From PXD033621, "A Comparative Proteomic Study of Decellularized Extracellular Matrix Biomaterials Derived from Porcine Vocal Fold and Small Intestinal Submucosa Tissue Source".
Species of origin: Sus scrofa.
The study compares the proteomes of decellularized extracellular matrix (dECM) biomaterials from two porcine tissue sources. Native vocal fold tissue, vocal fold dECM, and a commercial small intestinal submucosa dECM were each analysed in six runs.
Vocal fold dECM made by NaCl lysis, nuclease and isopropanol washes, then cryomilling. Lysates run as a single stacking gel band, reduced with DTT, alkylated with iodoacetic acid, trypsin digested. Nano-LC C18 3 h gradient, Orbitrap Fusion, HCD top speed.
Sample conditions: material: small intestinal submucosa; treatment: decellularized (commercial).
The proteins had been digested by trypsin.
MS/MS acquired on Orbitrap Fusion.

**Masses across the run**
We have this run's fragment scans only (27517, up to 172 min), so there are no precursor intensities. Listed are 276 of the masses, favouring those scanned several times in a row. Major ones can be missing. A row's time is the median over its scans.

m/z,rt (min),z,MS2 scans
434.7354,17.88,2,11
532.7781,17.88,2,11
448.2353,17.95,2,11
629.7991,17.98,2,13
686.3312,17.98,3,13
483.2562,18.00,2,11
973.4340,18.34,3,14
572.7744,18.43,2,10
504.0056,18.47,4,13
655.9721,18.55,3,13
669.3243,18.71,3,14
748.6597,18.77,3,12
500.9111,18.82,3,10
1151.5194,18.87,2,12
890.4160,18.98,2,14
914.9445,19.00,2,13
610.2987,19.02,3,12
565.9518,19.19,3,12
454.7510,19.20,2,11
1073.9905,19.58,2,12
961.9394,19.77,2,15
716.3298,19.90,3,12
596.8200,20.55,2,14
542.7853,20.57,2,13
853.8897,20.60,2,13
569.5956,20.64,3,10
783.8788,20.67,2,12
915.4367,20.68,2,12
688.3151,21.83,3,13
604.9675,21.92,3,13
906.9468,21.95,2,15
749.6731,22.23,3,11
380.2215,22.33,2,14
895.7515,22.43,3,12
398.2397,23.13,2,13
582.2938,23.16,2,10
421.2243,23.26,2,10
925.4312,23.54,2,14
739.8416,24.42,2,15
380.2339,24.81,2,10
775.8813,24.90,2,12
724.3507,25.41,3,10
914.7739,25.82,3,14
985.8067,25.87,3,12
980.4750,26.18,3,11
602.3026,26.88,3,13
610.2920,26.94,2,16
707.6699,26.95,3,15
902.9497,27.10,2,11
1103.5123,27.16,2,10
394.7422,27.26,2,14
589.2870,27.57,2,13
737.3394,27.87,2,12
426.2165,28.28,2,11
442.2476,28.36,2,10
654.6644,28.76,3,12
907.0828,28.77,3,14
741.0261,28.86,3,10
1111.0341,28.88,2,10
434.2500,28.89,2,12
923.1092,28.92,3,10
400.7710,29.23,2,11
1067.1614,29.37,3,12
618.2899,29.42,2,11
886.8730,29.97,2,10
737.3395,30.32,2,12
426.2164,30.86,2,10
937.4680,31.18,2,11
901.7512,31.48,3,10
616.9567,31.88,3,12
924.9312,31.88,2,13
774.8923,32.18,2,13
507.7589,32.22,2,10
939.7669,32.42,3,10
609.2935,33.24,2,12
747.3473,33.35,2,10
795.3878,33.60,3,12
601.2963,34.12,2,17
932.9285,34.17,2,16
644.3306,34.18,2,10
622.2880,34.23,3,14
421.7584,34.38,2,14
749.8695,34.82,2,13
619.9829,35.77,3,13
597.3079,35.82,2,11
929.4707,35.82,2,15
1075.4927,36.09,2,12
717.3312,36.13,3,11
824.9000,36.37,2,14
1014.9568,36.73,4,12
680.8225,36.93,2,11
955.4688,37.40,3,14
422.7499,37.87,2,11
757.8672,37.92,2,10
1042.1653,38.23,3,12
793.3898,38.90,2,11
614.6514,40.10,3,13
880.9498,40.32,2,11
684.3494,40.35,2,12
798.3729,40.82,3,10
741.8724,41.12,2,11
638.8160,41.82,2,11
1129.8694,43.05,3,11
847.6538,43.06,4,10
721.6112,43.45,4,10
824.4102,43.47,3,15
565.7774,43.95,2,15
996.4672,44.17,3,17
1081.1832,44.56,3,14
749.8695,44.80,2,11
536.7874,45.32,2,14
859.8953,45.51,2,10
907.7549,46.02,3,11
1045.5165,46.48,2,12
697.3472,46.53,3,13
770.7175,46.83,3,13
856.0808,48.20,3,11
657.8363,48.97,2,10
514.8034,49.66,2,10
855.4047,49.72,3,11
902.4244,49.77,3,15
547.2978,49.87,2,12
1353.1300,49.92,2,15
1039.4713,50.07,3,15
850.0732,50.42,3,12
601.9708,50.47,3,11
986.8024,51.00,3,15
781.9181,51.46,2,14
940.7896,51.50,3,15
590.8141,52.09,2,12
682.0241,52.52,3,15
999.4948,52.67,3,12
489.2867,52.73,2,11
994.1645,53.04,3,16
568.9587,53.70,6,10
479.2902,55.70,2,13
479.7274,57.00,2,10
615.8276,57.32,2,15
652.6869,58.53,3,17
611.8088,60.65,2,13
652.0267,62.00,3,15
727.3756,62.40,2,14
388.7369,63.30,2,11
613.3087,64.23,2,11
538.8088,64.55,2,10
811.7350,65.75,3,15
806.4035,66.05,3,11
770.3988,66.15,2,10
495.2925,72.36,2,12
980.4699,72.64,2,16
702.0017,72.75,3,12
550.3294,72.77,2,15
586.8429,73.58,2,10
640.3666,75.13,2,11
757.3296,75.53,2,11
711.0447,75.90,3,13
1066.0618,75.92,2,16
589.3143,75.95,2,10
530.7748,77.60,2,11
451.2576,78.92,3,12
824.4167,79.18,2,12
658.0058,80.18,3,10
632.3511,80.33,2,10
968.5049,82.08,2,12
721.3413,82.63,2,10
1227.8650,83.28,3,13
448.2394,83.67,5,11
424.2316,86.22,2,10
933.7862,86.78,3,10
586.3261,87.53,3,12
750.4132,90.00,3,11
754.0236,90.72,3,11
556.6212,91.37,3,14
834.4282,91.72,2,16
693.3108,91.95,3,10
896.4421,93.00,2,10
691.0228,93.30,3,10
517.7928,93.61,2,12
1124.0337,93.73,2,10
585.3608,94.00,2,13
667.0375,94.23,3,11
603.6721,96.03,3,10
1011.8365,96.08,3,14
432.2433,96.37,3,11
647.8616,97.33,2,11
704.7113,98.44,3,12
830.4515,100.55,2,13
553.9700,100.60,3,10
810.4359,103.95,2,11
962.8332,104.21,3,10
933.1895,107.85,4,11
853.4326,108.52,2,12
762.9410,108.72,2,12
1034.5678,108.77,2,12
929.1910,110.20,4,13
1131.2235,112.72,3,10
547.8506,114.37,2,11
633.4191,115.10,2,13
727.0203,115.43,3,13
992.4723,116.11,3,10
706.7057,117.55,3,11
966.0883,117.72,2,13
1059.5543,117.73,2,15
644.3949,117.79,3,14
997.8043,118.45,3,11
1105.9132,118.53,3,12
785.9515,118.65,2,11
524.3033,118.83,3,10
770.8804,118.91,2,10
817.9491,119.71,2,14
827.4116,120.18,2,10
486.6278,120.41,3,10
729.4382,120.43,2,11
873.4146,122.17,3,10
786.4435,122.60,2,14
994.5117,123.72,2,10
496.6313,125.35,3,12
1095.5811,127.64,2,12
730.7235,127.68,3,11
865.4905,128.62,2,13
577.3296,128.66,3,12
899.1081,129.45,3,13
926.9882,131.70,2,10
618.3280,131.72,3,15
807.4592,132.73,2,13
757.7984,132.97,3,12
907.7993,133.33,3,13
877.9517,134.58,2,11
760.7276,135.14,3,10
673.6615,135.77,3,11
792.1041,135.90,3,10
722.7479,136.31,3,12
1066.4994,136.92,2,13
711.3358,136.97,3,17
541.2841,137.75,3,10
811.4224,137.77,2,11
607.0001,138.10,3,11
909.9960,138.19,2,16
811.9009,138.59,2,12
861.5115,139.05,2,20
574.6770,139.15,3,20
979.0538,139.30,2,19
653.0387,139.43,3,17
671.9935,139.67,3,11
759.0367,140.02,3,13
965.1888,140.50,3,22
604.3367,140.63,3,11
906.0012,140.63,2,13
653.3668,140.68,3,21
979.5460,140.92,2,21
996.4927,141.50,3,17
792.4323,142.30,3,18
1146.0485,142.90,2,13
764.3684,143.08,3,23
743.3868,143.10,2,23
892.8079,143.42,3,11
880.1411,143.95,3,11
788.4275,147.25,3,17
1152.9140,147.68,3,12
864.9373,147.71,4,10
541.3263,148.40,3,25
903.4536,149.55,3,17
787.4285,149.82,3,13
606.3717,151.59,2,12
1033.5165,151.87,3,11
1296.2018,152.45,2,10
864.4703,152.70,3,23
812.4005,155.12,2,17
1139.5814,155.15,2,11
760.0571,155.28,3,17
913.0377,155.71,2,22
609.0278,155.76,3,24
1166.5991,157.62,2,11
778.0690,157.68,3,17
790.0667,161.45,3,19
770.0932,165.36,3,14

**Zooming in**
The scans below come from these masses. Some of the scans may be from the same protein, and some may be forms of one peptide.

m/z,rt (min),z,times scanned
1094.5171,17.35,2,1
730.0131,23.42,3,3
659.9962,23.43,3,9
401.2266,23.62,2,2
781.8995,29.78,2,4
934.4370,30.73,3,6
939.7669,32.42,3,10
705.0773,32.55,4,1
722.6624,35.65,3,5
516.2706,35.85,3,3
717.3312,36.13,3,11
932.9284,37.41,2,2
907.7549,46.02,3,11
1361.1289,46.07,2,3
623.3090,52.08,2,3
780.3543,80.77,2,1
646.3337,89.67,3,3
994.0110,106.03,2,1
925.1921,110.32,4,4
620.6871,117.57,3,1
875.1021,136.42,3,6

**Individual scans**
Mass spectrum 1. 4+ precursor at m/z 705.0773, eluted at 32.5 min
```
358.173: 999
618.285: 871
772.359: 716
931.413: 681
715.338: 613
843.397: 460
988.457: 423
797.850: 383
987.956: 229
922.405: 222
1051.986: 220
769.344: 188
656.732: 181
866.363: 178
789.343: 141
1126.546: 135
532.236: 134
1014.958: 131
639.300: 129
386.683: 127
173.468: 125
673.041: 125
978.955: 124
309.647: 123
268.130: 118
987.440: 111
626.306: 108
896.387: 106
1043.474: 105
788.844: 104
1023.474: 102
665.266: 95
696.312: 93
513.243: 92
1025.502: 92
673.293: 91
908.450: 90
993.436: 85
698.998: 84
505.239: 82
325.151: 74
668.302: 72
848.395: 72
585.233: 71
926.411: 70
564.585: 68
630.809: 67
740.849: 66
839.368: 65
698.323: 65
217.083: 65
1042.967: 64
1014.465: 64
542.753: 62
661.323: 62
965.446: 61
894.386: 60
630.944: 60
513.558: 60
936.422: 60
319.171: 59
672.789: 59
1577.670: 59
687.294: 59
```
Best match: QGPSGPSGERGPP[Oxidation]GP[Oxidation]M[Oxidation]GPP[Oxidation]GLAGPP[Oxidation]GESGR
Est. probability: 35%
Other contenders: other (prob. 65%)
Protein: Collagen type I alpha 1 chain (COL1A1, A0A8D1NJM6), if the peptide is right
Explained peaks: 358.173 y7²⁺, 618.285 y6, 772.359 y8, 931.413 b20²⁺, 715.338 y7, 843.397 y9, 988.457 b21²⁺ M+1, 797.850 b17²⁺, 987.956 b21²⁺, 922.405 b20-H2O²⁺, 1051.986 b23²⁺, 769.344 b16²⁺, 789.343 b17-NH3²⁺, 1126.546 y12, 1014.958 b22-NH3²⁺, 639.300 b14²⁺, 386.683 y8²⁺, 978.955 b21-H2O²⁺, 309.647 y6²⁺, 268.130 internal GPP[Oxidation], 1043.474 b23-NH3²⁺, 788.844 b17-H2O²⁺, 1023.474 b22²⁺, 993.436 b11-NH3, 505.239 y5, 325.151 internal GPP[Oxidation]G, 668.302 b8, 585.233 internal PP[Oxidation]GP[Oxidation]M[Oxidation]G, 217.083 internal ES, 1014.465 b22-H2O²⁺, 894.386 b19-NH3²⁺, 936.422 b10-NH3, 319.171 y3, 1577.670 b17-NH3

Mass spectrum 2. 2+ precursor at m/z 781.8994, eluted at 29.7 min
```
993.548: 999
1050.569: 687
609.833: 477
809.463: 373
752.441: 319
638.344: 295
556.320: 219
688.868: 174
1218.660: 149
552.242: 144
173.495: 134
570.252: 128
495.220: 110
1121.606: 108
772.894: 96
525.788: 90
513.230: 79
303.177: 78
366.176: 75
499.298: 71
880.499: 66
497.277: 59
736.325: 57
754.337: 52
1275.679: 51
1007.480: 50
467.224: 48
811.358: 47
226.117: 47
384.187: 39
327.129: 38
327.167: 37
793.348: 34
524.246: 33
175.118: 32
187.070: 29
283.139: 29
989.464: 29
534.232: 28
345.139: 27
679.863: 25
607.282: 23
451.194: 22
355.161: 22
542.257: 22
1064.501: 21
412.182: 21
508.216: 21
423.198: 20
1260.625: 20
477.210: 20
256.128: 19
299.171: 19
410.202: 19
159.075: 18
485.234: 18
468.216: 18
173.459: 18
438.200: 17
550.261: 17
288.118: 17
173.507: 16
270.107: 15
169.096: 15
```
Best match: GETGPAGP[Oxidation]AGPVGPVGAR
Est. probability: 90%
Protein: Collagen type I alpha 1 chain (COL1A1, A0A8D1NJM6)
Explained peaks: 993.548 y11, 1050.569 y12, 609.833 y14²⁺, 809.463 y9, 752.441 y8, 638.344 y15²⁺, 556.320 y6, 688.868 y16²⁺, 1218.660 y14, 552.242 b7-H2O, 570.252 b7, 495.220 b6-H2O, 1121.606 y13, 772.894 precursor-H2O²⁺, 525.788 y12²⁺, 513.230 b6, 303.177 y3, 499.298 y5, 880.499 y10, 497.277 y11²⁺, 736.325 b9-H2O, 754.337 b9, 1275.679 y15, 1007.480 b12, 467.224 internal PAGP[Oxidation]AG, 811.358 b10, 226.117 internal GPA, 327.129 b4-H2O, 327.167 internal TGPA, 793.348 b10-H2O, 175.118 y1, 187.070 b2, 283.139 internal GPAG, 989.464 b12-H2O, 345.139 b4, 679.863 y16-H2O²⁺, 542.257 a7, 1064.501 b13, 1260.625 b15, 256.128 internal TGP, 410.202 internal PAGP[Oxidation]A, 159.075 a2, 485.234 a6, 288.118 b3, 270.107 b3-H2O, 169.096 internal PA

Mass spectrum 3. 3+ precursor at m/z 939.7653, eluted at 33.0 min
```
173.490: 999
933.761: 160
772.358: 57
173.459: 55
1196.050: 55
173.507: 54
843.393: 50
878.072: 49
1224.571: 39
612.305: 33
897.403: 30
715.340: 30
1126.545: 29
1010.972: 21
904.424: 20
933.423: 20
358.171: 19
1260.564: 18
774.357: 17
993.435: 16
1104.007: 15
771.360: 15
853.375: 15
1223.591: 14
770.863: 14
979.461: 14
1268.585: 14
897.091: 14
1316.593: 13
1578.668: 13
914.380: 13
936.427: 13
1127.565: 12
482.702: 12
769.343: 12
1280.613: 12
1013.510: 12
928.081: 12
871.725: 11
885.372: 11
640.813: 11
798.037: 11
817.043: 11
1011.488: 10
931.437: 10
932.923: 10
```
Best match: QGPSGPSGERGPP[Oxidation]GP[Oxidation]M[Oxidation]GPP[Oxidation]GLAGP[Oxidation]PGESGR
Est. probability: 30%
Other contenders: QGPSGPSGERGP[Oxidation]PGP[Oxidation]M[Oxidation]GPP[Oxidation]GLAGPP[Oxidation]GESGR (prob. 30%); other (prob. 40%)
Localization is not certain.
Protein: Collagen type I alpha 1 chain (COL1A1, A0A8D1NJM6), if the peptide is right
Explained peaks for the first candidate: 933.761 precursor-H2O³⁺, 772.358 y8, 1196.050 y25²⁺, 843.393 y9, 878.072 y28³⁺, 1224.571 y26²⁺, 612.305 y13²⁺, 715.340 y7, 1126.545 y12, 1010.972 y21²⁺, 904.424 y19²⁺, 933.423 y20²⁺ M+1, 358.171 y7²⁺, 1260.564 b14-NH3, 993.435 b11-NH3, 1104.007 y23²⁺, 771.360 y16²⁺ M+1, 1223.591 y13, 770.863 y16²⁺, 1316.593 y28²⁺, 936.427 b10-NH3, 769.343 b16²⁺, 1280.613 y14, 1013.510 y11, 640.813 y14²⁺, 932.923 y20²⁺

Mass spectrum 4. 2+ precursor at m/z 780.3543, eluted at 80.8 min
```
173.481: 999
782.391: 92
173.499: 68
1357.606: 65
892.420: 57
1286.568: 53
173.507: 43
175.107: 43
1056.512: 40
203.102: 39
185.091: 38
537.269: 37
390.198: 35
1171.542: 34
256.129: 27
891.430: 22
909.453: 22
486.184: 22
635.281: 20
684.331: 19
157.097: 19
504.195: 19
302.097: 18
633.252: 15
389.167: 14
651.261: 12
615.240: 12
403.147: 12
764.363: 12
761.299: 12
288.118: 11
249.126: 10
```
Best match: TTADDFQPFFNEK
Est. probability: 99%
Protein: Prothrombin (F2, Q19AZ8)
Explained peaks: 1357.606 y11, 892.420 y7-NH3, 1286.568 y10, 175.107 a2, 1056.512 y8, 203.102 b2, 185.091 b2-H2O, 537.269 y4, 390.198 y3, 1171.542 y9, 256.129 b3-H2O, 891.430 y7-H2O, 909.453 y7, 486.184 b5-H2O, 635.281 y10-NH3²⁺, 684.331 y5, 504.195 b5, 302.097 internal ADD, 633.252 b6-H2O, 389.167 b4, 651.261 b6, 403.147 internal TADD, 764.363 y6-NH3, 288.118 internal TAD

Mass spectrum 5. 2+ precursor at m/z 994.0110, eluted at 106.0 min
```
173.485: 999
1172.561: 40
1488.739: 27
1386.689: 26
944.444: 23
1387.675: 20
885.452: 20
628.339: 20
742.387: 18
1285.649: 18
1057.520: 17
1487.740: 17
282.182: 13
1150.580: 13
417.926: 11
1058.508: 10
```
Best match: AFPALTTLDLSDNPGLGER
Est. probability: 90%
Protein: Monocyte differentiation antigen CD14 (A0A8D0WCJ7)
Explained peaks: 1172.561 y11, 1488.739 y14 M+1, 1386.689 y13, 944.444 y9, 628.339 y6, 742.387 y7, 1285.649 y12, 1057.520 y10, 1487.740 y14

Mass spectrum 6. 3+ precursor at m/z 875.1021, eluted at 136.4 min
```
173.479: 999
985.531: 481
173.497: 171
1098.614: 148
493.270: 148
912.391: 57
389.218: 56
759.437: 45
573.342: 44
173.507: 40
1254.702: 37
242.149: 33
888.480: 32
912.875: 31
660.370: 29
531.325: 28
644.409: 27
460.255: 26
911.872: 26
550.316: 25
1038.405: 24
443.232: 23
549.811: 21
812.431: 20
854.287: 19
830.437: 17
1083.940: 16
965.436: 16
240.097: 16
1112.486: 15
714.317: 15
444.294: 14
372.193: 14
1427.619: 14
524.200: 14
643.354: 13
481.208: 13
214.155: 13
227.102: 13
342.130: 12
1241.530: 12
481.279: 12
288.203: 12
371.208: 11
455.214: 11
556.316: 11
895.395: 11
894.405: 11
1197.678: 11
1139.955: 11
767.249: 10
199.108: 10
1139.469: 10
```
Best match: QLFALSC[Trioxidation]TAEEQGVLPEDLSGVIR
Est. probability: 85%
Other contenders: other (prob. 15%)
Protein: Guanine nucleotide-binding protein G(i) subunit alpha-2 (GNAI2, Q06AS6)
Explained peaks: 985.531 y9, 1098.614 y10, 493.270 y9²⁺, 389.218 b3, 759.437 y7, 573.342 b5, 1254.702 y12, 242.149 b2, 888.480 y8, 660.370 b6, 531.325 y5, 644.409 y6, 460.255 b4, 550.316 y10²⁺ M+1, 443.232 b4-NH3, 549.811 y10²⁺, 965.436 b9-H2O, 1112.486 b10, 444.294 y4, 372.193 b3-NH3, 214.155 a2, 227.102 internal PE, 342.130 internal PED, 1241.530 b11, 288.203 y2, 371.208 b3-H2O, 455.214 internal LPED, 556.316 b5-NH3, 895.395 b8-NH3, 894.405 b8-H2O, 1197.678 y11, 199.108 internal PE-CO

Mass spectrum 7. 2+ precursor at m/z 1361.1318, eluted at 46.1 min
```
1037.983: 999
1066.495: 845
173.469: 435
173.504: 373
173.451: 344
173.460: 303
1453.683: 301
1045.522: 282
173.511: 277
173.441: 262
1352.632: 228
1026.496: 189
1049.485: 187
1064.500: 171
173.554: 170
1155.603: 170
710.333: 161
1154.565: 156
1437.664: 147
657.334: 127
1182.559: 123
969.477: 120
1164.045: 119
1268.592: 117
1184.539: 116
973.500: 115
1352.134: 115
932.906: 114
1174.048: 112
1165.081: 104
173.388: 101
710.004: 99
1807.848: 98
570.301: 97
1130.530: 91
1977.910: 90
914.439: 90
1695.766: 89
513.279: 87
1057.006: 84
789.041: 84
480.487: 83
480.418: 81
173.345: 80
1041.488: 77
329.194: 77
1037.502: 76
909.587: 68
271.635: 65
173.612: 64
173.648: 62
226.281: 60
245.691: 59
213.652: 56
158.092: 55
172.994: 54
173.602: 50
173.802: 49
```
Best match: GFSGLQGPP[Oxidation]GPP[Oxidation]GSP[Oxidation]GEQGPSGASGP[Oxidation]AGPR
Est. probability: 35%
Other contenders: other (prob. 65%)
Protein: Collagen type I alpha 1 chain (COL1A1, A0A8D1NJM6), if the peptide is right
Explained peaks: 1037.983 y23²⁺, 1066.495 y24²⁺, 1453.683 y16, 1352.632 precursor-NH3²⁺, 1026.496 y12, 1154.565 y13, 657.334 y7, 969.477 y11, 1268.592 b14, 1352.134 precursor-H2O²⁺, 1807.848 y20, 570.301 y6, 1130.530 y25²⁺, 1977.910 y22, 914.439 b10, 1695.766 b18, 513.279 y5, 329.194 y3, 158.092 y1-NH3

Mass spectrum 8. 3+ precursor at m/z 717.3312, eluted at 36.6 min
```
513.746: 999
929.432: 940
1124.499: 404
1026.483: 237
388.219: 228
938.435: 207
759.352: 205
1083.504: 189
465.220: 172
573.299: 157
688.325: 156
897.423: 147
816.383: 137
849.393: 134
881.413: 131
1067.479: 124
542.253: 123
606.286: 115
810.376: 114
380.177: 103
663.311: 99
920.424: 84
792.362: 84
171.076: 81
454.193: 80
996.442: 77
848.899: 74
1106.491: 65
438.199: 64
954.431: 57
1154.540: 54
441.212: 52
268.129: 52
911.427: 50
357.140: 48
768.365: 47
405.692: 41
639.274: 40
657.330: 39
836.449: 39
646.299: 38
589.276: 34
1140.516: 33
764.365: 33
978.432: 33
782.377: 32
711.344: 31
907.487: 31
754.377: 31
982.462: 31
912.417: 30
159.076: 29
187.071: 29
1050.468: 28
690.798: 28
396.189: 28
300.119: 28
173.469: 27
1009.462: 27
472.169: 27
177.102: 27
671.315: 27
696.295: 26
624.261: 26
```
Best match: GEP[Oxidation]GPP[Oxidation]GPAGFAGPP[Oxidation]GADGQP[Oxidation]GAK
Est. probability: 75%
Other contenders: other (prob. 25%)
Protein: Collagen type I alpha 1 chain (COL1A1, A0A8D1NJM6), if the peptide is right
Explained peaks: 513.746 y11²⁺, 929.432 y10, 1124.499 b13, 1026.483 y11, 388.219 y4, 1083.504 y12, 465.220 y10²⁺, 573.299 y6, 688.325 y7, 897.423 y20²⁺, 816.383 y9, 849.393 y19²⁺ M+1, 1067.479 b12, 542.253 y12²⁺, 171.076 internal P[Oxidation]G, 454.193 b5, 996.442 b11, 848.899 y19²⁺, 1106.491 b13-H2O, 438.199 internal P[Oxidation]GPP[Oxidation]G, 1154.540 y13, 268.129 internal P[Oxidation]GP, 911.427 y10-H2O, 357.140 b4, 978.432 b11-H2O, 982.462 y22²⁺, 159.076 a2, 187.071 b2, 396.189 internal P[Oxidation]GPAG, 300.119 b3, 1009.462 y11-NH3, 624.261 b7

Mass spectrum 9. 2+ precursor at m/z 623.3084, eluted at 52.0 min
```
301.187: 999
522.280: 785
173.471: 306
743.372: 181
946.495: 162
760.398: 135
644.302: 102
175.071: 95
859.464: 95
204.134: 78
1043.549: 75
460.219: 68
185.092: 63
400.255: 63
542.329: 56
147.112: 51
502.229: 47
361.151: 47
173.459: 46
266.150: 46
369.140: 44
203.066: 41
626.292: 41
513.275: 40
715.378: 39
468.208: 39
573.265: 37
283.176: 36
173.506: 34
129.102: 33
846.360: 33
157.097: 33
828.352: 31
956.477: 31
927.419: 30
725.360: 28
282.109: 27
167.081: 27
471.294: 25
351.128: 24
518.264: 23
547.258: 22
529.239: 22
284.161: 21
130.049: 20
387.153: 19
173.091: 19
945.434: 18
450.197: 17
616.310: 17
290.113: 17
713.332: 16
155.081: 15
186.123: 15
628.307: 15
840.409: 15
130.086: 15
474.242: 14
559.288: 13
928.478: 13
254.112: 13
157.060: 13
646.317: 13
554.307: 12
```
Best match: DSPSVW[Dioxidation]AAVPGK
Est. probability: 90%
Protein: Profilin (PFN1, F1RFY1)
Explained peaks: 301.187 y3, 522.280 y10²⁺, 743.372 y7-NH3, 946.495 y9, 760.398 y7, 644.302 internal PSVW[Dioxidation]AA, 175.071 a2, 859.464 y8, 204.134 y2, 1043.549 y10, 460.219 internal VW[Dioxidation]AA, 185.092 internal SP, 400.255 y4, 542.329 y6, 147.112 y1, 502.229 internal PSVW[Dioxidation], 361.151 internal W[Dioxidation]AA, 369.140 b4-H2O, 203.066 b2, 513.275 y10-H2O²⁺, 468.208 b5-H2O, 573.265 internal PSVW[Dioxidation]A, 283.176 y3-H2O, 129.102 y1-H2O, 846.360 b8, 157.097 internal SP-CO, 828.352 b8-H2O, 927.419 b9-H2O, 282.109 b3-H2O, 167.081 internal SP-H2O, 471.294 y5, 284.161 y3-NH3, 387.153 b4, 945.434 b9, 290.113 internal W[Dioxidation]A, 155.081 internal PG, 186.123 y2-H2O, 130.086 y1-NH3, 928.478 y9-H2O

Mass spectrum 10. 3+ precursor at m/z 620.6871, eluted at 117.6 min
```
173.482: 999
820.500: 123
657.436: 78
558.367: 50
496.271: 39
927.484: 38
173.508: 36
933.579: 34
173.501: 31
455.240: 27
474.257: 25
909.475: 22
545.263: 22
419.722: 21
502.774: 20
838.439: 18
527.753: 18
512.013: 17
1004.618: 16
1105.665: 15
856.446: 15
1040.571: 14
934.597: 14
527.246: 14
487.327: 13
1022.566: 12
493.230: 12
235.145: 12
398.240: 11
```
Best match: VSEQTPLTALYVANLIK
Est. probability: 99%
Protein: Aldehyde dehydrogenase, mitochondrial (ALDH2, Q2XQV4)
Explained peaks: 820.500 y7, 657.436 y6, 558.367 y5, 927.484 b9, 933.579 y8, 909.475 b9-H2O, 545.263 b5, 838.439 b8-H2O, 1004.618 y9, 1105.665 y10, 856.446 b8, 1040.571 b10, 527.246 b5-H2O, 487.327 y4, 1022.566 b10-H2O, 398.240 internal VANL

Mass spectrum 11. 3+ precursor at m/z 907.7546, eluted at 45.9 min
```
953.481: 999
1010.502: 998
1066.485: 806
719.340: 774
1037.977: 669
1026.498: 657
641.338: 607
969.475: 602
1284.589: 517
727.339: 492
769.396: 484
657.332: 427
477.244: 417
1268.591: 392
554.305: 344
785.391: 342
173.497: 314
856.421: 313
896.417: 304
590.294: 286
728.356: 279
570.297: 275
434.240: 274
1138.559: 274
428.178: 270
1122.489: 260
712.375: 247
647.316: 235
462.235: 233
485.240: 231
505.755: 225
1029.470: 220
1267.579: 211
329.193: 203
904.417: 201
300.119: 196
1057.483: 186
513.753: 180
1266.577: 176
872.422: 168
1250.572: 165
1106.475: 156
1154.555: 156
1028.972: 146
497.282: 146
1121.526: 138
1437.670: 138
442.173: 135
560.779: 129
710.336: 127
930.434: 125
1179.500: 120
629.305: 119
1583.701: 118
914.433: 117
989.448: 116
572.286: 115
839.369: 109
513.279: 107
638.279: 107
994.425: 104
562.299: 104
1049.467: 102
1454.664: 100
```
Best match: GFSGLQGPP[Oxidation]GP[Oxidation]P[Oxidation]GSP[Oxidation]GEQGPSGASGPAGPR
Est. probability: 65%
Other contenders: GFSGLQGP[Oxidation]P[Oxidation]GPP[Oxidation]GSP[Oxidation]GEQGPSGASGPAGPR (prob. 5%); other (prob. 30%)
Localization is not certain.
Protein: Collagen type I alpha 1 chain (COL1A1, A0A8D1NJM6), if the peptide is right
Explained peaks for the first candidate: 953.481 y11, 1010.502 y12, 1066.485 y24²⁺, 719.340 y16²⁺, 1037.977 y23²⁺, 641.338 y7, 1284.589 b14, 727.339 b8-NH3, 769.396 y9, 477.244 y11²⁺, 554.305 y6, 856.421 y10, 590.294 b6, 434.240 a5, 1138.559 y13, 428.178 internal P[Oxidation]GEQ, 712.375 y8, 647.316 b7, 462.235 b5, 505.755 y12²⁺, 1029.470 y23-NH3²⁺, 1267.579 b14-H2O M+1, 329.193 y3, 904.417 y20²⁺, 300.119 internal P[Oxidation]GE, 1057.483 y24-H2O²⁺, 1266.577 b14-H2O, 1250.572 y14-NH3, 1028.972 y23-H2O²⁺, 497.282 y5, 1121.526 y13-NH3, 1437.670 y16, 560.779 y13-H2O²⁺, 710.336 y16-H2O²⁺, 629.305 b7-H2O, 1583.701 b17, 914.433 b10, 989.448 y22²⁺, 572.286 b6-H2O, 562.299 a6, 1454.664 b16

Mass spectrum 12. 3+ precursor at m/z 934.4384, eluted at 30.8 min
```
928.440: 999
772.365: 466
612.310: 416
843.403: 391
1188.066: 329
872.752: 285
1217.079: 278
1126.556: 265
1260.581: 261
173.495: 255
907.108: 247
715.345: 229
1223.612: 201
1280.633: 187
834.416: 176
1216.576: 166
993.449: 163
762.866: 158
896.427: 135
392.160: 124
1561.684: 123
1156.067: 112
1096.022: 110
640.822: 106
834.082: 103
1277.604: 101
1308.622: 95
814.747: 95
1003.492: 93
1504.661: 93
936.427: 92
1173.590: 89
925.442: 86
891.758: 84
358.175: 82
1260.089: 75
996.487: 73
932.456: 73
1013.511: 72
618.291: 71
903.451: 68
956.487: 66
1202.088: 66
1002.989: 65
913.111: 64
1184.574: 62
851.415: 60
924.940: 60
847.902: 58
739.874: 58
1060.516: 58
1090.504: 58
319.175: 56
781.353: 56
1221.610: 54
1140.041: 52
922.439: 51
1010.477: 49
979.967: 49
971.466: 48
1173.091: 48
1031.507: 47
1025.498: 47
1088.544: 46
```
Best match: QGPSGPSGERGPP[Oxidation]GP[Oxidation]MGPP[Oxidation]GLAGPP[Oxidation]GESGR
Est. probability: 50%
Other contenders: QGPSGPSGERGPP[Oxidation]GPM[Oxidation]GPP[Oxidation]GLAGPP[Oxidation]GESGR (prob. 20%); other (prob. 30%)
Localization is not certain.
Protein: Collagen type I alpha 1 chain (COL1A1, A0A8D1NJM6), if the peptide is right
Explained peaks for the first candidate: 928.440 precursor-H2O³⁺, 772.365 y8, 612.310 y13²⁺, 843.403 y9, 1188.066 y25²⁺, 872.752 y28³⁺, 1217.079 y26²⁺ M+1, 1126.556 y12, 1260.581 b14-NH3, 715.345 y7, 1223.612 y13, 1280.633 y14, 1216.576 y26²⁺, 993.449 b11-NH3, 762.866 y16²⁺, 896.427 y19²⁺, 1561.684 b17-NH3, 1096.022 y23²⁺, 640.822 y14²⁺, 1277.604 b14, 1308.622 y28²⁺, 1003.492 y21²⁺ M+1, 1504.661 b16-NH3, 936.427 b10-NH3, 925.442 y20²⁺ M+1, 891.758 y29³⁺, 358.175 y7²⁺, 1260.089 y27²⁺, 996.487 y11-NH3, 1013.511 y11, 618.291 y6, 956.487 y10, 1002.989 y21²⁺, 924.940 y20²⁺, 847.902 y18²⁺, 1090.504 b12-NH3, 319.175 y3, 781.353 b17-NH3²⁺, 1140.041 b25-H2O²⁺, 1010.477 b11, 979.967 b21²⁺

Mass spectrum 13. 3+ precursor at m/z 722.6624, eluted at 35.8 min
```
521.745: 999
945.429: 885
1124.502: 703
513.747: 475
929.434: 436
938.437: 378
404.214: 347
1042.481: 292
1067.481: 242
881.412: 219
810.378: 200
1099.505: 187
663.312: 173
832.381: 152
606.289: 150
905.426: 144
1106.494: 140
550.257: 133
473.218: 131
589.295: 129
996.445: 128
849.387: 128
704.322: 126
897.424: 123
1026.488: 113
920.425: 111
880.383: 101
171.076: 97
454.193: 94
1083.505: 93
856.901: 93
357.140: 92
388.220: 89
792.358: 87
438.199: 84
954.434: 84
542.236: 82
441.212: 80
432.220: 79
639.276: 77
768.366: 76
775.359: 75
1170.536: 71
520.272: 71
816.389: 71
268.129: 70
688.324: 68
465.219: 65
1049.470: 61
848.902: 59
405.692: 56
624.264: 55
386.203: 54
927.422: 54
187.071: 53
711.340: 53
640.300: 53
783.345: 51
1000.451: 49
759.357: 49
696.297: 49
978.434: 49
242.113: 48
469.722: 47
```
Best match: GEP[Oxidation]GPP[Oxidation]GPAGFAGP[Oxidation]P[Oxidation]GADGQP[Oxidation]GAK
Est. probability: 70%
Other contenders: other (prob. 30%)
Protein: Collagen type I alpha 1 chain (COL1A1, A0A8D1NJM6), if the peptide is right
Explained peaks: 521.745 y11²⁺, 1124.502 b13, 929.434 y10, 1042.481 y11, 1067.481 b12, 1099.505 y12, 905.426 y20²⁺, 1106.494 b13-H2O, 550.257 y12²⁺, 996.445 b11, 171.076 internal P[Oxidation]G, 454.193 b5, 856.901 y19²⁺, 357.140 b4, 388.220 y4, 792.358 b9, 438.199 internal P[Oxidation]GPP[Oxidation]G, 1170.536 y13, 816.389 y9, 268.129 internal P[Oxidation]GP, 688.324 y7, 465.219 y10²⁺, 1049.470 b12-H2O, 624.264 b7, 187.071 b2, 759.357 y8, 978.434 b11-H2O, 242.113 internal QP[Oxidation]

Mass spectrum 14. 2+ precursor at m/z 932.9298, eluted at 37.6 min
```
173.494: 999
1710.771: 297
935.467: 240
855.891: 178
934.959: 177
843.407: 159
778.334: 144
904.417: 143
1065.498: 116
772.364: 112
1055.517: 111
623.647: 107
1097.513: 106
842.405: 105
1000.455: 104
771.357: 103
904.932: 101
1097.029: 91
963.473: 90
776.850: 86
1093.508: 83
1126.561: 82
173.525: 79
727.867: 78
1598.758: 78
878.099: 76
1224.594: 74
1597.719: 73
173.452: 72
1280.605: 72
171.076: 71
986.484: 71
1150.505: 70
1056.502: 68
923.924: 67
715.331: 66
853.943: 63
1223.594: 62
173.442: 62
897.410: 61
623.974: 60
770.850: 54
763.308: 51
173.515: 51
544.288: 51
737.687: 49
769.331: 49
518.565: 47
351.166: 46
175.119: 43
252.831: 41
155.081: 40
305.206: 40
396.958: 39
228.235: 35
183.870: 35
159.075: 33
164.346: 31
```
Best match: GPP[Oxidation]GP[Oxidation]M[Oxidation]GPP[Oxidation]GLAGPP[Oxidation]GESGR
Est. probability: 70%
Other contenders: other (prob. 30%)
Protein: Collagen type I alpha 1 chain (COL1A1, A0A8D1NJM6), if the peptide is right
Explained peaks: 1710.771 y18, 855.891 y18²⁺, 843.407 y9, 904.417 y19²⁺, 1065.498 a12, 772.364 y8, 1093.508 b12, 1126.561 y12, 1224.594 y13 M+1, 1597.719 y17, 1280.605 y14, 1150.505 b13, 923.924 precursor-H2O²⁺, 715.331 y7, 1223.594 y13, 770.850 y16²⁺, 175.119 y1, 155.081 b2

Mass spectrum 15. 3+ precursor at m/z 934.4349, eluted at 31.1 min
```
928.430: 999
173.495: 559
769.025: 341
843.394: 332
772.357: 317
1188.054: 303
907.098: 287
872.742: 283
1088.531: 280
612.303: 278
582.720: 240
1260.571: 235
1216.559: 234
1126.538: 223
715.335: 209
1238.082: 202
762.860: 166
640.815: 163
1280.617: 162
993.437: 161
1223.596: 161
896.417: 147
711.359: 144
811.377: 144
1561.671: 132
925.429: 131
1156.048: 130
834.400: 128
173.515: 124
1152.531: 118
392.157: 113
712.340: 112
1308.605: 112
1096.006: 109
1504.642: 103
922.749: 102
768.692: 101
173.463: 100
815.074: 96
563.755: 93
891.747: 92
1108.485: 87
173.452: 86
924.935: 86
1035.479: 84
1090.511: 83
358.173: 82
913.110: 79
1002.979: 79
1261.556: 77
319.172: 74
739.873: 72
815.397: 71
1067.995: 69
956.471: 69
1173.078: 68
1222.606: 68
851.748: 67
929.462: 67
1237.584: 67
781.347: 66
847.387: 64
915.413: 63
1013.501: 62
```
Best match: QGPSGPSGERGPP[Oxidation]GP[Oxidation]MGPP[Oxidation]GLAGPP[Oxidation]GESGR
Est. probability: 60%
Other contenders: QGPSGPSGERGP[Oxidation]P[Oxidation]GPMGPP[Oxidation]GLAGPP[Oxidation]GESGR (prob. 5%); other (prob. 35%)
Localization is not certain.
Protein: Collagen type I alpha 1 chain (COL1A1, A0A8D1NJM6), if the peptide is right
Explained peaks for the first candidate: 928.430 precursor-H2O³⁺, 843.394 y9, 772.357 y8, 1188.054 y25²⁺, 872.742 y28³⁺, 612.303 y13²⁺, 1260.571 b14-NH3, 1216.559 y26²⁺, 1126.538 y12, 715.335 y7, 762.860 y16²⁺, 640.815 y14²⁺, 1280.617 y14, 993.437 b11-NH3, 1223.596 y13, 896.417 y19²⁺, 1561.671 b17-NH3, 925.429 y20²⁺ M+1, 1308.605 y28²⁺, 1096.006 y23²⁺, 1504.642 b16-NH3, 891.747 y29³⁺, 924.935 y20²⁺, 1035.479 b23-NH3²⁺, 358.173 y7²⁺, 1002.979 y21²⁺, 319.172 y3, 956.471 y10, 781.347 b17-NH3²⁺, 1013.501 y11

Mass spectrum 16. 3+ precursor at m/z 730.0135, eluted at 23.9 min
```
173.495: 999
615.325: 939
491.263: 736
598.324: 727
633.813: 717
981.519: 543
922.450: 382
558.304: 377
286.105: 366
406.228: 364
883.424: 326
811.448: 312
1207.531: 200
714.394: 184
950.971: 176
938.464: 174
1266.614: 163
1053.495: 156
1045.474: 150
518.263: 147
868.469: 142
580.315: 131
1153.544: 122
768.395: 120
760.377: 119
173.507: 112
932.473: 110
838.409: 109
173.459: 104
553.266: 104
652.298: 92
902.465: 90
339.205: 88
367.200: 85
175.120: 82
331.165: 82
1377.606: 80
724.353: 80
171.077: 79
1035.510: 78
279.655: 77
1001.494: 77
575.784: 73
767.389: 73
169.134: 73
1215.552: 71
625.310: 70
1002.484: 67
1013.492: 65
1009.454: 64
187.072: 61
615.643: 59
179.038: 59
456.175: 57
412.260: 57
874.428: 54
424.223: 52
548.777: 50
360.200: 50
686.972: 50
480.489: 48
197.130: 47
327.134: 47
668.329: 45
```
Best match: GETGPAGRP[Oxidation]GEAGPP[Oxidation]GPP[Oxidation]GPAGEK
Est. probability: 35%
Other contenders: other (prob. 65%)
Protein: Collagen type I alpha 1 chain (COL1A1, A0A8D1NJM6), if the peptide is right
Explained peaks: 922.450 y20²⁺, 950.971 y21²⁺, 938.464 y10, 518.263 y11²⁺, 1153.544 b13, 768.395 y8, 838.409 y18²⁺, 724.353 precursor-NH3³⁺, 1035.510 y11, 279.655 y6²⁺, 1001.494 y22²⁺, 187.072 b2, 327.134 b4-H2O

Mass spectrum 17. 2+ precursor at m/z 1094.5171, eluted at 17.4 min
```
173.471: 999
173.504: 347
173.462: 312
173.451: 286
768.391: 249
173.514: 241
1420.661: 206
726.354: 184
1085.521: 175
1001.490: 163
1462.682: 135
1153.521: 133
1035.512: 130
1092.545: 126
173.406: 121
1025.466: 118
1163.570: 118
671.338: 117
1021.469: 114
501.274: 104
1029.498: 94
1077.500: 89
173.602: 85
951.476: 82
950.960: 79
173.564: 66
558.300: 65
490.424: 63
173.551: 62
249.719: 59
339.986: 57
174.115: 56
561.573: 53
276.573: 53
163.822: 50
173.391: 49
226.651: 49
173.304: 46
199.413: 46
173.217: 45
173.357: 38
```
Best match: GETGPAGRP[Oxidation]GEAGPP[Oxidation]GPP[Oxidation]GPAGEK
Est. probability: 35%
Other contenders: other (prob. 65%)
Protein: Collagen type I alpha 1 chain (COL1A1, A0A8D1NJM6), if the peptide is right
Explained peaks: 768.391 y8, 1420.661 b16, 726.354 b8, 1085.521 precursor-H2O²⁺, 1001.490 y22²⁺, 1462.682 y16, 1153.521 b13, 1035.512 y11, 1092.545 y12, 1025.466 b11, 1163.570 y13, 671.338 y7, 1021.469 b23²⁺, 501.274 y5, 950.960 y21²⁺

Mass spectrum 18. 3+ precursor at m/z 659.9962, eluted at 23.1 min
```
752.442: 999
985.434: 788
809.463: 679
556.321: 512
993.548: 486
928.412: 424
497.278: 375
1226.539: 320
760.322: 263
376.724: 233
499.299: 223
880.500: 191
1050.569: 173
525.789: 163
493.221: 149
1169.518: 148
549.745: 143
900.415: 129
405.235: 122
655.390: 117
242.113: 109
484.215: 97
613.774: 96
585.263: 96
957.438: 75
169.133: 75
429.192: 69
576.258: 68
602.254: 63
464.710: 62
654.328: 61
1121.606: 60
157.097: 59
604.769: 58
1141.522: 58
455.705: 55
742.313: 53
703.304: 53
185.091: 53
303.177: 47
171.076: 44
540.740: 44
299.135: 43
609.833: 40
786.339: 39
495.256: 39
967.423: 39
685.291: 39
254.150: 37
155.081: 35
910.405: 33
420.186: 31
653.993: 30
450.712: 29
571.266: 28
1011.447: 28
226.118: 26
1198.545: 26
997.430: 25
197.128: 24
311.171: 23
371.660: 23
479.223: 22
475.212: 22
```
Against scan 2, the neutral mass is about 415.18 Da heavier. The peaks in common include scan 2's y9, y10, y11, y11²⁺, y12, y12²⁺, y13 and y14²⁺. Shifted by that mass: that scan's b2 to 602.254 (b6 here), b3 to 703.304 (b7 here), b4 to 760.322 (b8 here), b6 to 928.412 (b10 here), b7 to 985.434 (b11 here).
Best match: SGDRGETGPAGP[Oxidation]AGPVGPVGAR
Est. probability: 90%
Protein: Collagen type I alpha 1 chain (COL1A1, A0A8D1NJM6)
Explained peaks: 752.442 y8, 985.434 b11, 809.463 y9, 556.321 y6, 993.548 y11, 928.412 b10, 497.278 y11²⁺, 1226.539 b14, 760.322 b8, 376.724 y8²⁺, 499.299 y5, 880.500 y10, 1050.569 y12, 525.789 y12²⁺, 493.221 b11²⁺, 1169.518 b13, 549.745 b12²⁺, 900.415 a10, 405.235 y9²⁺, 655.390 y7, 242.113 internal AGP[Oxidation], 484.215 b11-H2O²⁺, 613.774 b14²⁺, 585.263 b13²⁺, 957.438 a11, 169.133 internal PV-CO, 429.192 b9²⁺, 576.258 b13-H2O²⁺, 602.254 b6, 464.710 b10²⁺, 654.328 precursor-H2O³⁺ M+1, 1121.606 y13, 157.097 internal VG, 604.769 b14-H2O²⁺, 1141.522 a13, 455.705 b10-H2O²⁺, 742.313 b8-H2O, 703.304 b7, 185.091 internal P[Oxidation]A, 303.177 y3, 171.076 internal GP[Oxidation], 540.740 b12-H2O²⁺, 299.135 internal GP[Oxidation]AG, 609.833 y14²⁺, 495.256 internal P[Oxidation]AGPVG, 967.423 b11-H2O, 685.291 b7-H2O, 254.150 internal GPV, 155.081 internal GP, 910.405 b10-H2O, 420.186 b9-H2O²⁺, 653.993 precursor-H2O³⁺, 226.118 internal GPA, 1198.545 a14, 197.128 internal PV, 311.171 internal GPVG, 371.660 b8-H2O²⁺

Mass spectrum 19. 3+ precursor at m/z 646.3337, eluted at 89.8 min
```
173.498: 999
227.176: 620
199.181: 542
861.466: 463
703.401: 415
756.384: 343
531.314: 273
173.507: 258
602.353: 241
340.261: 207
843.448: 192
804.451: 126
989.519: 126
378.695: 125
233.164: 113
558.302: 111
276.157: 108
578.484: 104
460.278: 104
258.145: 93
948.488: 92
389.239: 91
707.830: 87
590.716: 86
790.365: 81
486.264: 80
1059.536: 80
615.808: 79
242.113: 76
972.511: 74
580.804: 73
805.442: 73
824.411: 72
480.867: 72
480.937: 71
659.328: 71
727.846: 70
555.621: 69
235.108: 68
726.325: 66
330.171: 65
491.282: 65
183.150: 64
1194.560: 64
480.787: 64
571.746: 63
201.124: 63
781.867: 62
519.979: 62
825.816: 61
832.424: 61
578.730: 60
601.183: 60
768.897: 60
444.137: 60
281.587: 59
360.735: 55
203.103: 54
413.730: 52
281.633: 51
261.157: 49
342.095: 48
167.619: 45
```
Best match: unidentified

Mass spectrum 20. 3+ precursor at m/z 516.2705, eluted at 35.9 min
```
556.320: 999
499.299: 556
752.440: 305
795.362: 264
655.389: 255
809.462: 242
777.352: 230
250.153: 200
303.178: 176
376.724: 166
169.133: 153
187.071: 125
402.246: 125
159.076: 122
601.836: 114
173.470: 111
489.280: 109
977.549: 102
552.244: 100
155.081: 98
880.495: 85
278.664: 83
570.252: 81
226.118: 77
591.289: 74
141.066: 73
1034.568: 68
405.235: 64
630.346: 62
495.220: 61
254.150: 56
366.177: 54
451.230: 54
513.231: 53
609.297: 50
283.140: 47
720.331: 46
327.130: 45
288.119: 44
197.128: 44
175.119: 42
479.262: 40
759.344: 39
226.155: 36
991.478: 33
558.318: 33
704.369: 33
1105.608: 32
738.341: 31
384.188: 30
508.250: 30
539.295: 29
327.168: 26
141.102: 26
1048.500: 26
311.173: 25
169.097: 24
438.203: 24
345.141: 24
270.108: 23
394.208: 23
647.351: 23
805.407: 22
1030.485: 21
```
Against scan 2, this peptide measures about 15.99 Da lighter. Recurring here: scan 2's b7, y1, y3, y5, y6, y8, y9 and y10. Moved by the same mass: scan 2's b9 to 738.341, b10 to 795.362, b12 to 991.478, b13 to 1048.500, y11 to 977.549.
Best match: GETGPAGPAGPVGPVGAR
Est. probability: 99%
Protein: Collagen type I alpha 1 chain (COL1A1, A0A8D1NJM6)
Explained peaks: 556.320 y6, 499.299 y5, 752.440 y8, 795.362 b10, 655.389 y7, 809.462 y9, 777.352 b10-H2O, 250.153 y5²⁺, 303.178 y3, 376.724 y8²⁺, 169.133 internal PV-CO, 187.071 b2, 402.246 y4, 159.076 a2, 601.836 y14²⁺, 489.280 y11²⁺, 977.549 y11, 552.244 b7-H2O, 155.081 internal GP, 880.495 y10, 278.664 y6²⁺, 570.252 b7, 226.118 internal GPA, 1034.568 y12, 405.235 y9²⁺, 630.346 y15²⁺, 495.220 b6-H2O, 254.150 internal GPV, 451.230 internal PAGPAG, 513.231 b6, 283.140 internal GPAG, 720.331 b9-H2O, 327.130 b4-H2O, 288.119 b3, 197.128 internal PV, 175.119 y1, 479.262 internal PAGPVG, 991.478 b12, 1105.608 y13, 738.341 b9, 539.295 y6-NH3, 327.168 internal TGPA, 141.102 internal PA-CO, 1048.500 b13, 311.173 internal GPVG, 169.097 internal PA, 345.141 b4, 270.108 b3-H2O, 394.208 internal PAGPA

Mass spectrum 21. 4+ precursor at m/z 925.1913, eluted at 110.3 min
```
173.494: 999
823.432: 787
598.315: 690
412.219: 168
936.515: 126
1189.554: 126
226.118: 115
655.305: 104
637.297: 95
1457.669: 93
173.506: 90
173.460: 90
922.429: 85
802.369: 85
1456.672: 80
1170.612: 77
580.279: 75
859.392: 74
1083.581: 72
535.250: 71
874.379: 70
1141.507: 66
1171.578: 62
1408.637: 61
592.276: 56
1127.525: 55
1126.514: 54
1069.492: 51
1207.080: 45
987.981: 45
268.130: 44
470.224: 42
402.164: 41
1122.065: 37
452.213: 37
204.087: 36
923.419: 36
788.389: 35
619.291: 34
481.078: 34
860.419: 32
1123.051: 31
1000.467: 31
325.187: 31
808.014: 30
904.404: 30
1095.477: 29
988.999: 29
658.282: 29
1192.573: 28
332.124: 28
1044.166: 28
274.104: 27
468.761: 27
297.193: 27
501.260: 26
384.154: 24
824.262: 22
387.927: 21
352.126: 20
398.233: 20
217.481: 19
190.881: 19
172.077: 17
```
Best match: TGDAGPVGPP[Oxidation]GP[Oxidation]PGP[Oxidation]PGP[Oxidation]PGPPSGGFDFSFLPQPPQEK
Est. probability: 10%
Other contenders: TGDAGPVGP[Oxidation]PGPP[Oxidation]GP[Oxidation]PGP[Oxidation]PGPPSGGFDFSFLPQPPQEK (prob. 10%); TGDAGPVGP[Oxidation]PGP[Oxidation]PGPP[Oxidation]GP[Oxidation]PGPPSGGFDFSFLPQPPQEK (prob. 10%); TGDAGPVGP[Oxidation]PGP[Oxidation]PGP[Oxidation]PGPP[Oxidation]GPPSGGFDFSFLPQPPQEK (prob. 10%); other (prob. 60%)
Localization is not certain.
Protein: Collagen type I alpha 1 chain (COL1A1, A0A8D1NJM6), if the peptide is right
Explained peaks for the first candidate: 823.432 y7, 598.315 y5, 412.219 y7²⁺, 936.515 y8, 1189.554 b14, 226.118 internal PQ, 655.305 b8, 637.297 b8-H2O, 1457.669 b17 M+1, 922.429 b11, 1456.672 b17, 1170.612 y10, 580.279 b7-H2O, 1083.581 y9, 535.250 internal PP[Oxidation]GP[Oxidation]PG, 987.981 y18²⁺, 268.130 internal GPP[Oxidation], 402.164 b5, 452.213 internal PPQE, 325.187 internal AGPV, 904.404 b11-H2O, 274.104 b3, 468.761 y8²⁺, 501.260 y4, 384.154 b5-H2O

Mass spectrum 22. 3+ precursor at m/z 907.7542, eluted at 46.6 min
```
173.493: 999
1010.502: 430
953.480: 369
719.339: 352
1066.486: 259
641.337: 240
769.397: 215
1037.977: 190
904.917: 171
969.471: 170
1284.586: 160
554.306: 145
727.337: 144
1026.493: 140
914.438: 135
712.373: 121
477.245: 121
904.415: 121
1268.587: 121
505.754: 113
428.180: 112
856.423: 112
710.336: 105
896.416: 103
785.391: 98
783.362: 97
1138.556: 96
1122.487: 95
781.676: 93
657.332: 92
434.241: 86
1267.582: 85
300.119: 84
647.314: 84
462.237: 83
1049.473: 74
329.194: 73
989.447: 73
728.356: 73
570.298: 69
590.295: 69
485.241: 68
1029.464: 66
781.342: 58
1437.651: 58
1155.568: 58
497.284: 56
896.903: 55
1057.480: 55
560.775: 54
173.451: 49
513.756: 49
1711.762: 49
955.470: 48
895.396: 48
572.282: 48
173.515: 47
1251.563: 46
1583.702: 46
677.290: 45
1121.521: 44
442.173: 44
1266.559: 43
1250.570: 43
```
Best match: GFSGLQGPP[Oxidation]GP[Oxidation]P[Oxidation]GSP[Oxidation]GEQGPSGASGPAGPR
Est. probability: 75%
Other contenders: other (prob. 25%)
Protein: Collagen type I alpha 1 chain (COL1A1, A0A8D1NJM6), if the peptide is right
Explained peaks: 1010.502 y12, 953.480 y11, 719.339 y16²⁺, 1066.486 y24²⁺, 641.337 y7, 769.397 y9, 1037.977 y23²⁺, 904.917 y20²⁺ M+1, 1284.586 b14, 554.306 y6, 727.337 b8-NH3, 914.438 b10, 712.373 y8, 477.245 y11²⁺, 904.415 y20²⁺, 505.754 y12²⁺, 428.180 internal P[Oxidation]GEQ, 856.423 y10, 710.336 y16-H2O²⁺, 1138.556 y13, 434.241 a5, 300.119 internal P[Oxidation]GE, 647.314 b7, 462.237 b5, 329.194 y3, 989.447 y22²⁺, 590.295 b6, 1029.464 y23-NH3²⁺, 497.284 y5, 1057.480 y24-H2O²⁺, 560.775 y13-H2O²⁺, 1711.762 b18, 572.282 b6-H2O, 1251.563 y14-NH3 M+1, 1583.702 b17, 1250.570 y14-NH3

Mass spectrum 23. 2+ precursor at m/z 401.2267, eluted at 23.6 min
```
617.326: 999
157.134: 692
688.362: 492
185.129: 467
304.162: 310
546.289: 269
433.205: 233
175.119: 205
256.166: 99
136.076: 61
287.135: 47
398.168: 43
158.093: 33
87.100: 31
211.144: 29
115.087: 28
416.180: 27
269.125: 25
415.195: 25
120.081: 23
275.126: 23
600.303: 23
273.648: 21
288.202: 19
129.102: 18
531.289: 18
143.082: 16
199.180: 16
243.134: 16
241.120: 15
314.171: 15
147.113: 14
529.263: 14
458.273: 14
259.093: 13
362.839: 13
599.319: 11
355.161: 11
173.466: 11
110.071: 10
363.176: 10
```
Best match: LAALEER
Est. probability: 90%
Protein: Olfactomedin like 3 (OLFML3, H6UWK6)
Explained peaks: 617.326 y5, 157.134 a2, 688.362 y6, 185.129 b2, 304.162 y2, 546.289 y4, 433.205 y3, 175.119 y1, 256.166 b3, 287.135 y2-NH3, 158.093 y1-NH3, 115.087 internal AA-CO, 416.180 y3-NH3, 415.195 y3-H2O, 600.303 y5-NH3, 273.648 y4²⁺, 143.082 internal AA, 243.134 internal LE, 314.171 internal ALE, 529.263 y4-NH3, 259.093 internal EE, 599.319 y5-H2O

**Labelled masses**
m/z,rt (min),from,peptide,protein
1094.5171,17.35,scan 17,GETGPAGRP[Oxidation]GEAGPP[Oxidation]GPP[Oxidation]GPAGEK (only a guess),"COL1A1, if the peptide is right"
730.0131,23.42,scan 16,GETGPAGRP[Oxidation]GEAGPP[Oxidation]GPP[Oxidation]GPAGEK (only a guess),"COL1A1, if the peptide is right"
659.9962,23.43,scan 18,SGDRGETGPAGP[Oxidation]AGPVGPVGAR,COL1A1
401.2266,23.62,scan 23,LAALEER,OLFML3
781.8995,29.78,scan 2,GETGPAGP[Oxidation]AGPVGPVGAR,COL1A1
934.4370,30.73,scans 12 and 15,QGPSGPSGERGPP[Oxidation]GP[Oxidation]MGPP[Oxidation]GLAGPP[Oxidation]GESGR (uncertain),"COL1A1, if the peptide is right"
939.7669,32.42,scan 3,QGPSGPSGERGPP[Oxidation]GP[Oxidation]M[Oxidation]GPP[Oxidation]GLAGP[Oxidation]PGESGR (only a guess),"COL1A1, if the peptide is right"
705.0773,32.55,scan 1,QGPSGPSGERGPP[Oxidation]GP[Oxidation]M[Oxidation]GPP[Oxidation]GLAGPP[Oxidation]GESGR (only a guess),"COL1A1, if the peptide is right"
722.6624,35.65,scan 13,GEP[Oxidation]GPP[Oxidation]GPAGFAGP[Oxidation]P[Oxidation]GADGQP[Oxidation]GAK (uncertain),"COL1A1, if the peptide is right"
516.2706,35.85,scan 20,GETGPAGPAGPVGPVGAR,COL1A1
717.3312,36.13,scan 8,GEP[Oxidation]GPP[Oxidation]GPAGFAGPP[Oxidation]GADGQP[Oxidation]GAK (uncertain),"COL1A1, if the peptide is right"
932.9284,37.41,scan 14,GPP[Oxidation]GP[Oxidation]M[Oxidation]GPP[Oxidation]GLAGPP[Oxidation]GESGR (uncertain),"COL1A1, if the peptide is right"
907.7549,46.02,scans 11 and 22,GFSGLQGPP[Oxidation]GP[Oxidation]P[Oxidation]GSP[Oxidation]GEQGPSGASGPAGPR (uncertain),"COL1A1, if the peptide is right"
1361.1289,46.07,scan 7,GFSGLQGPP[Oxidation]GPP[Oxidation]GSP[Oxidation]GEQGPSGASGP[Oxidation]AGPR (only a guess),"COL1A1, if the peptide is right"
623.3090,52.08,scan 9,DSPSVW[Dioxidation]AAVPGK,PFN1
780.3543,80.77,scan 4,TTADDFQPFFNEK,F2
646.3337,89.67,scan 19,unknown,-
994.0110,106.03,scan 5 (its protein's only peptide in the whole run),AFPALTTLDLSDNPGLGER,Monocyte differentiation antigen CD14 (A0A8D0WCJ7) (rests on one peptide)
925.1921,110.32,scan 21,TGDAGPVGPP[Oxidation]GP[Oxidation]PGP[Oxidation]PGP[Oxidation]PGPPSGGFDFSFLPQPPQEK (only a guess),"COL1A1, if the peptide is right"
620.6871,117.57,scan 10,VSEQTPLTALYVANLIK,ALDH2
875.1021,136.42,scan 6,QLFALSC[Trioxidation]TAEEQGVLPEDLSGVIR,GNAI2

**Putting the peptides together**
- Scans 2, 18 and 20: 2 peptides of Collagen type I alpha 1 chain (COL1A1, A0A8D1NJM6). These scans cover residues 1065-1086 of its 1486 residues. Scans 1, 3, 7, 8, 11, 12, 13, 14, 15, 16, 17, 21 and 22 may belong here too.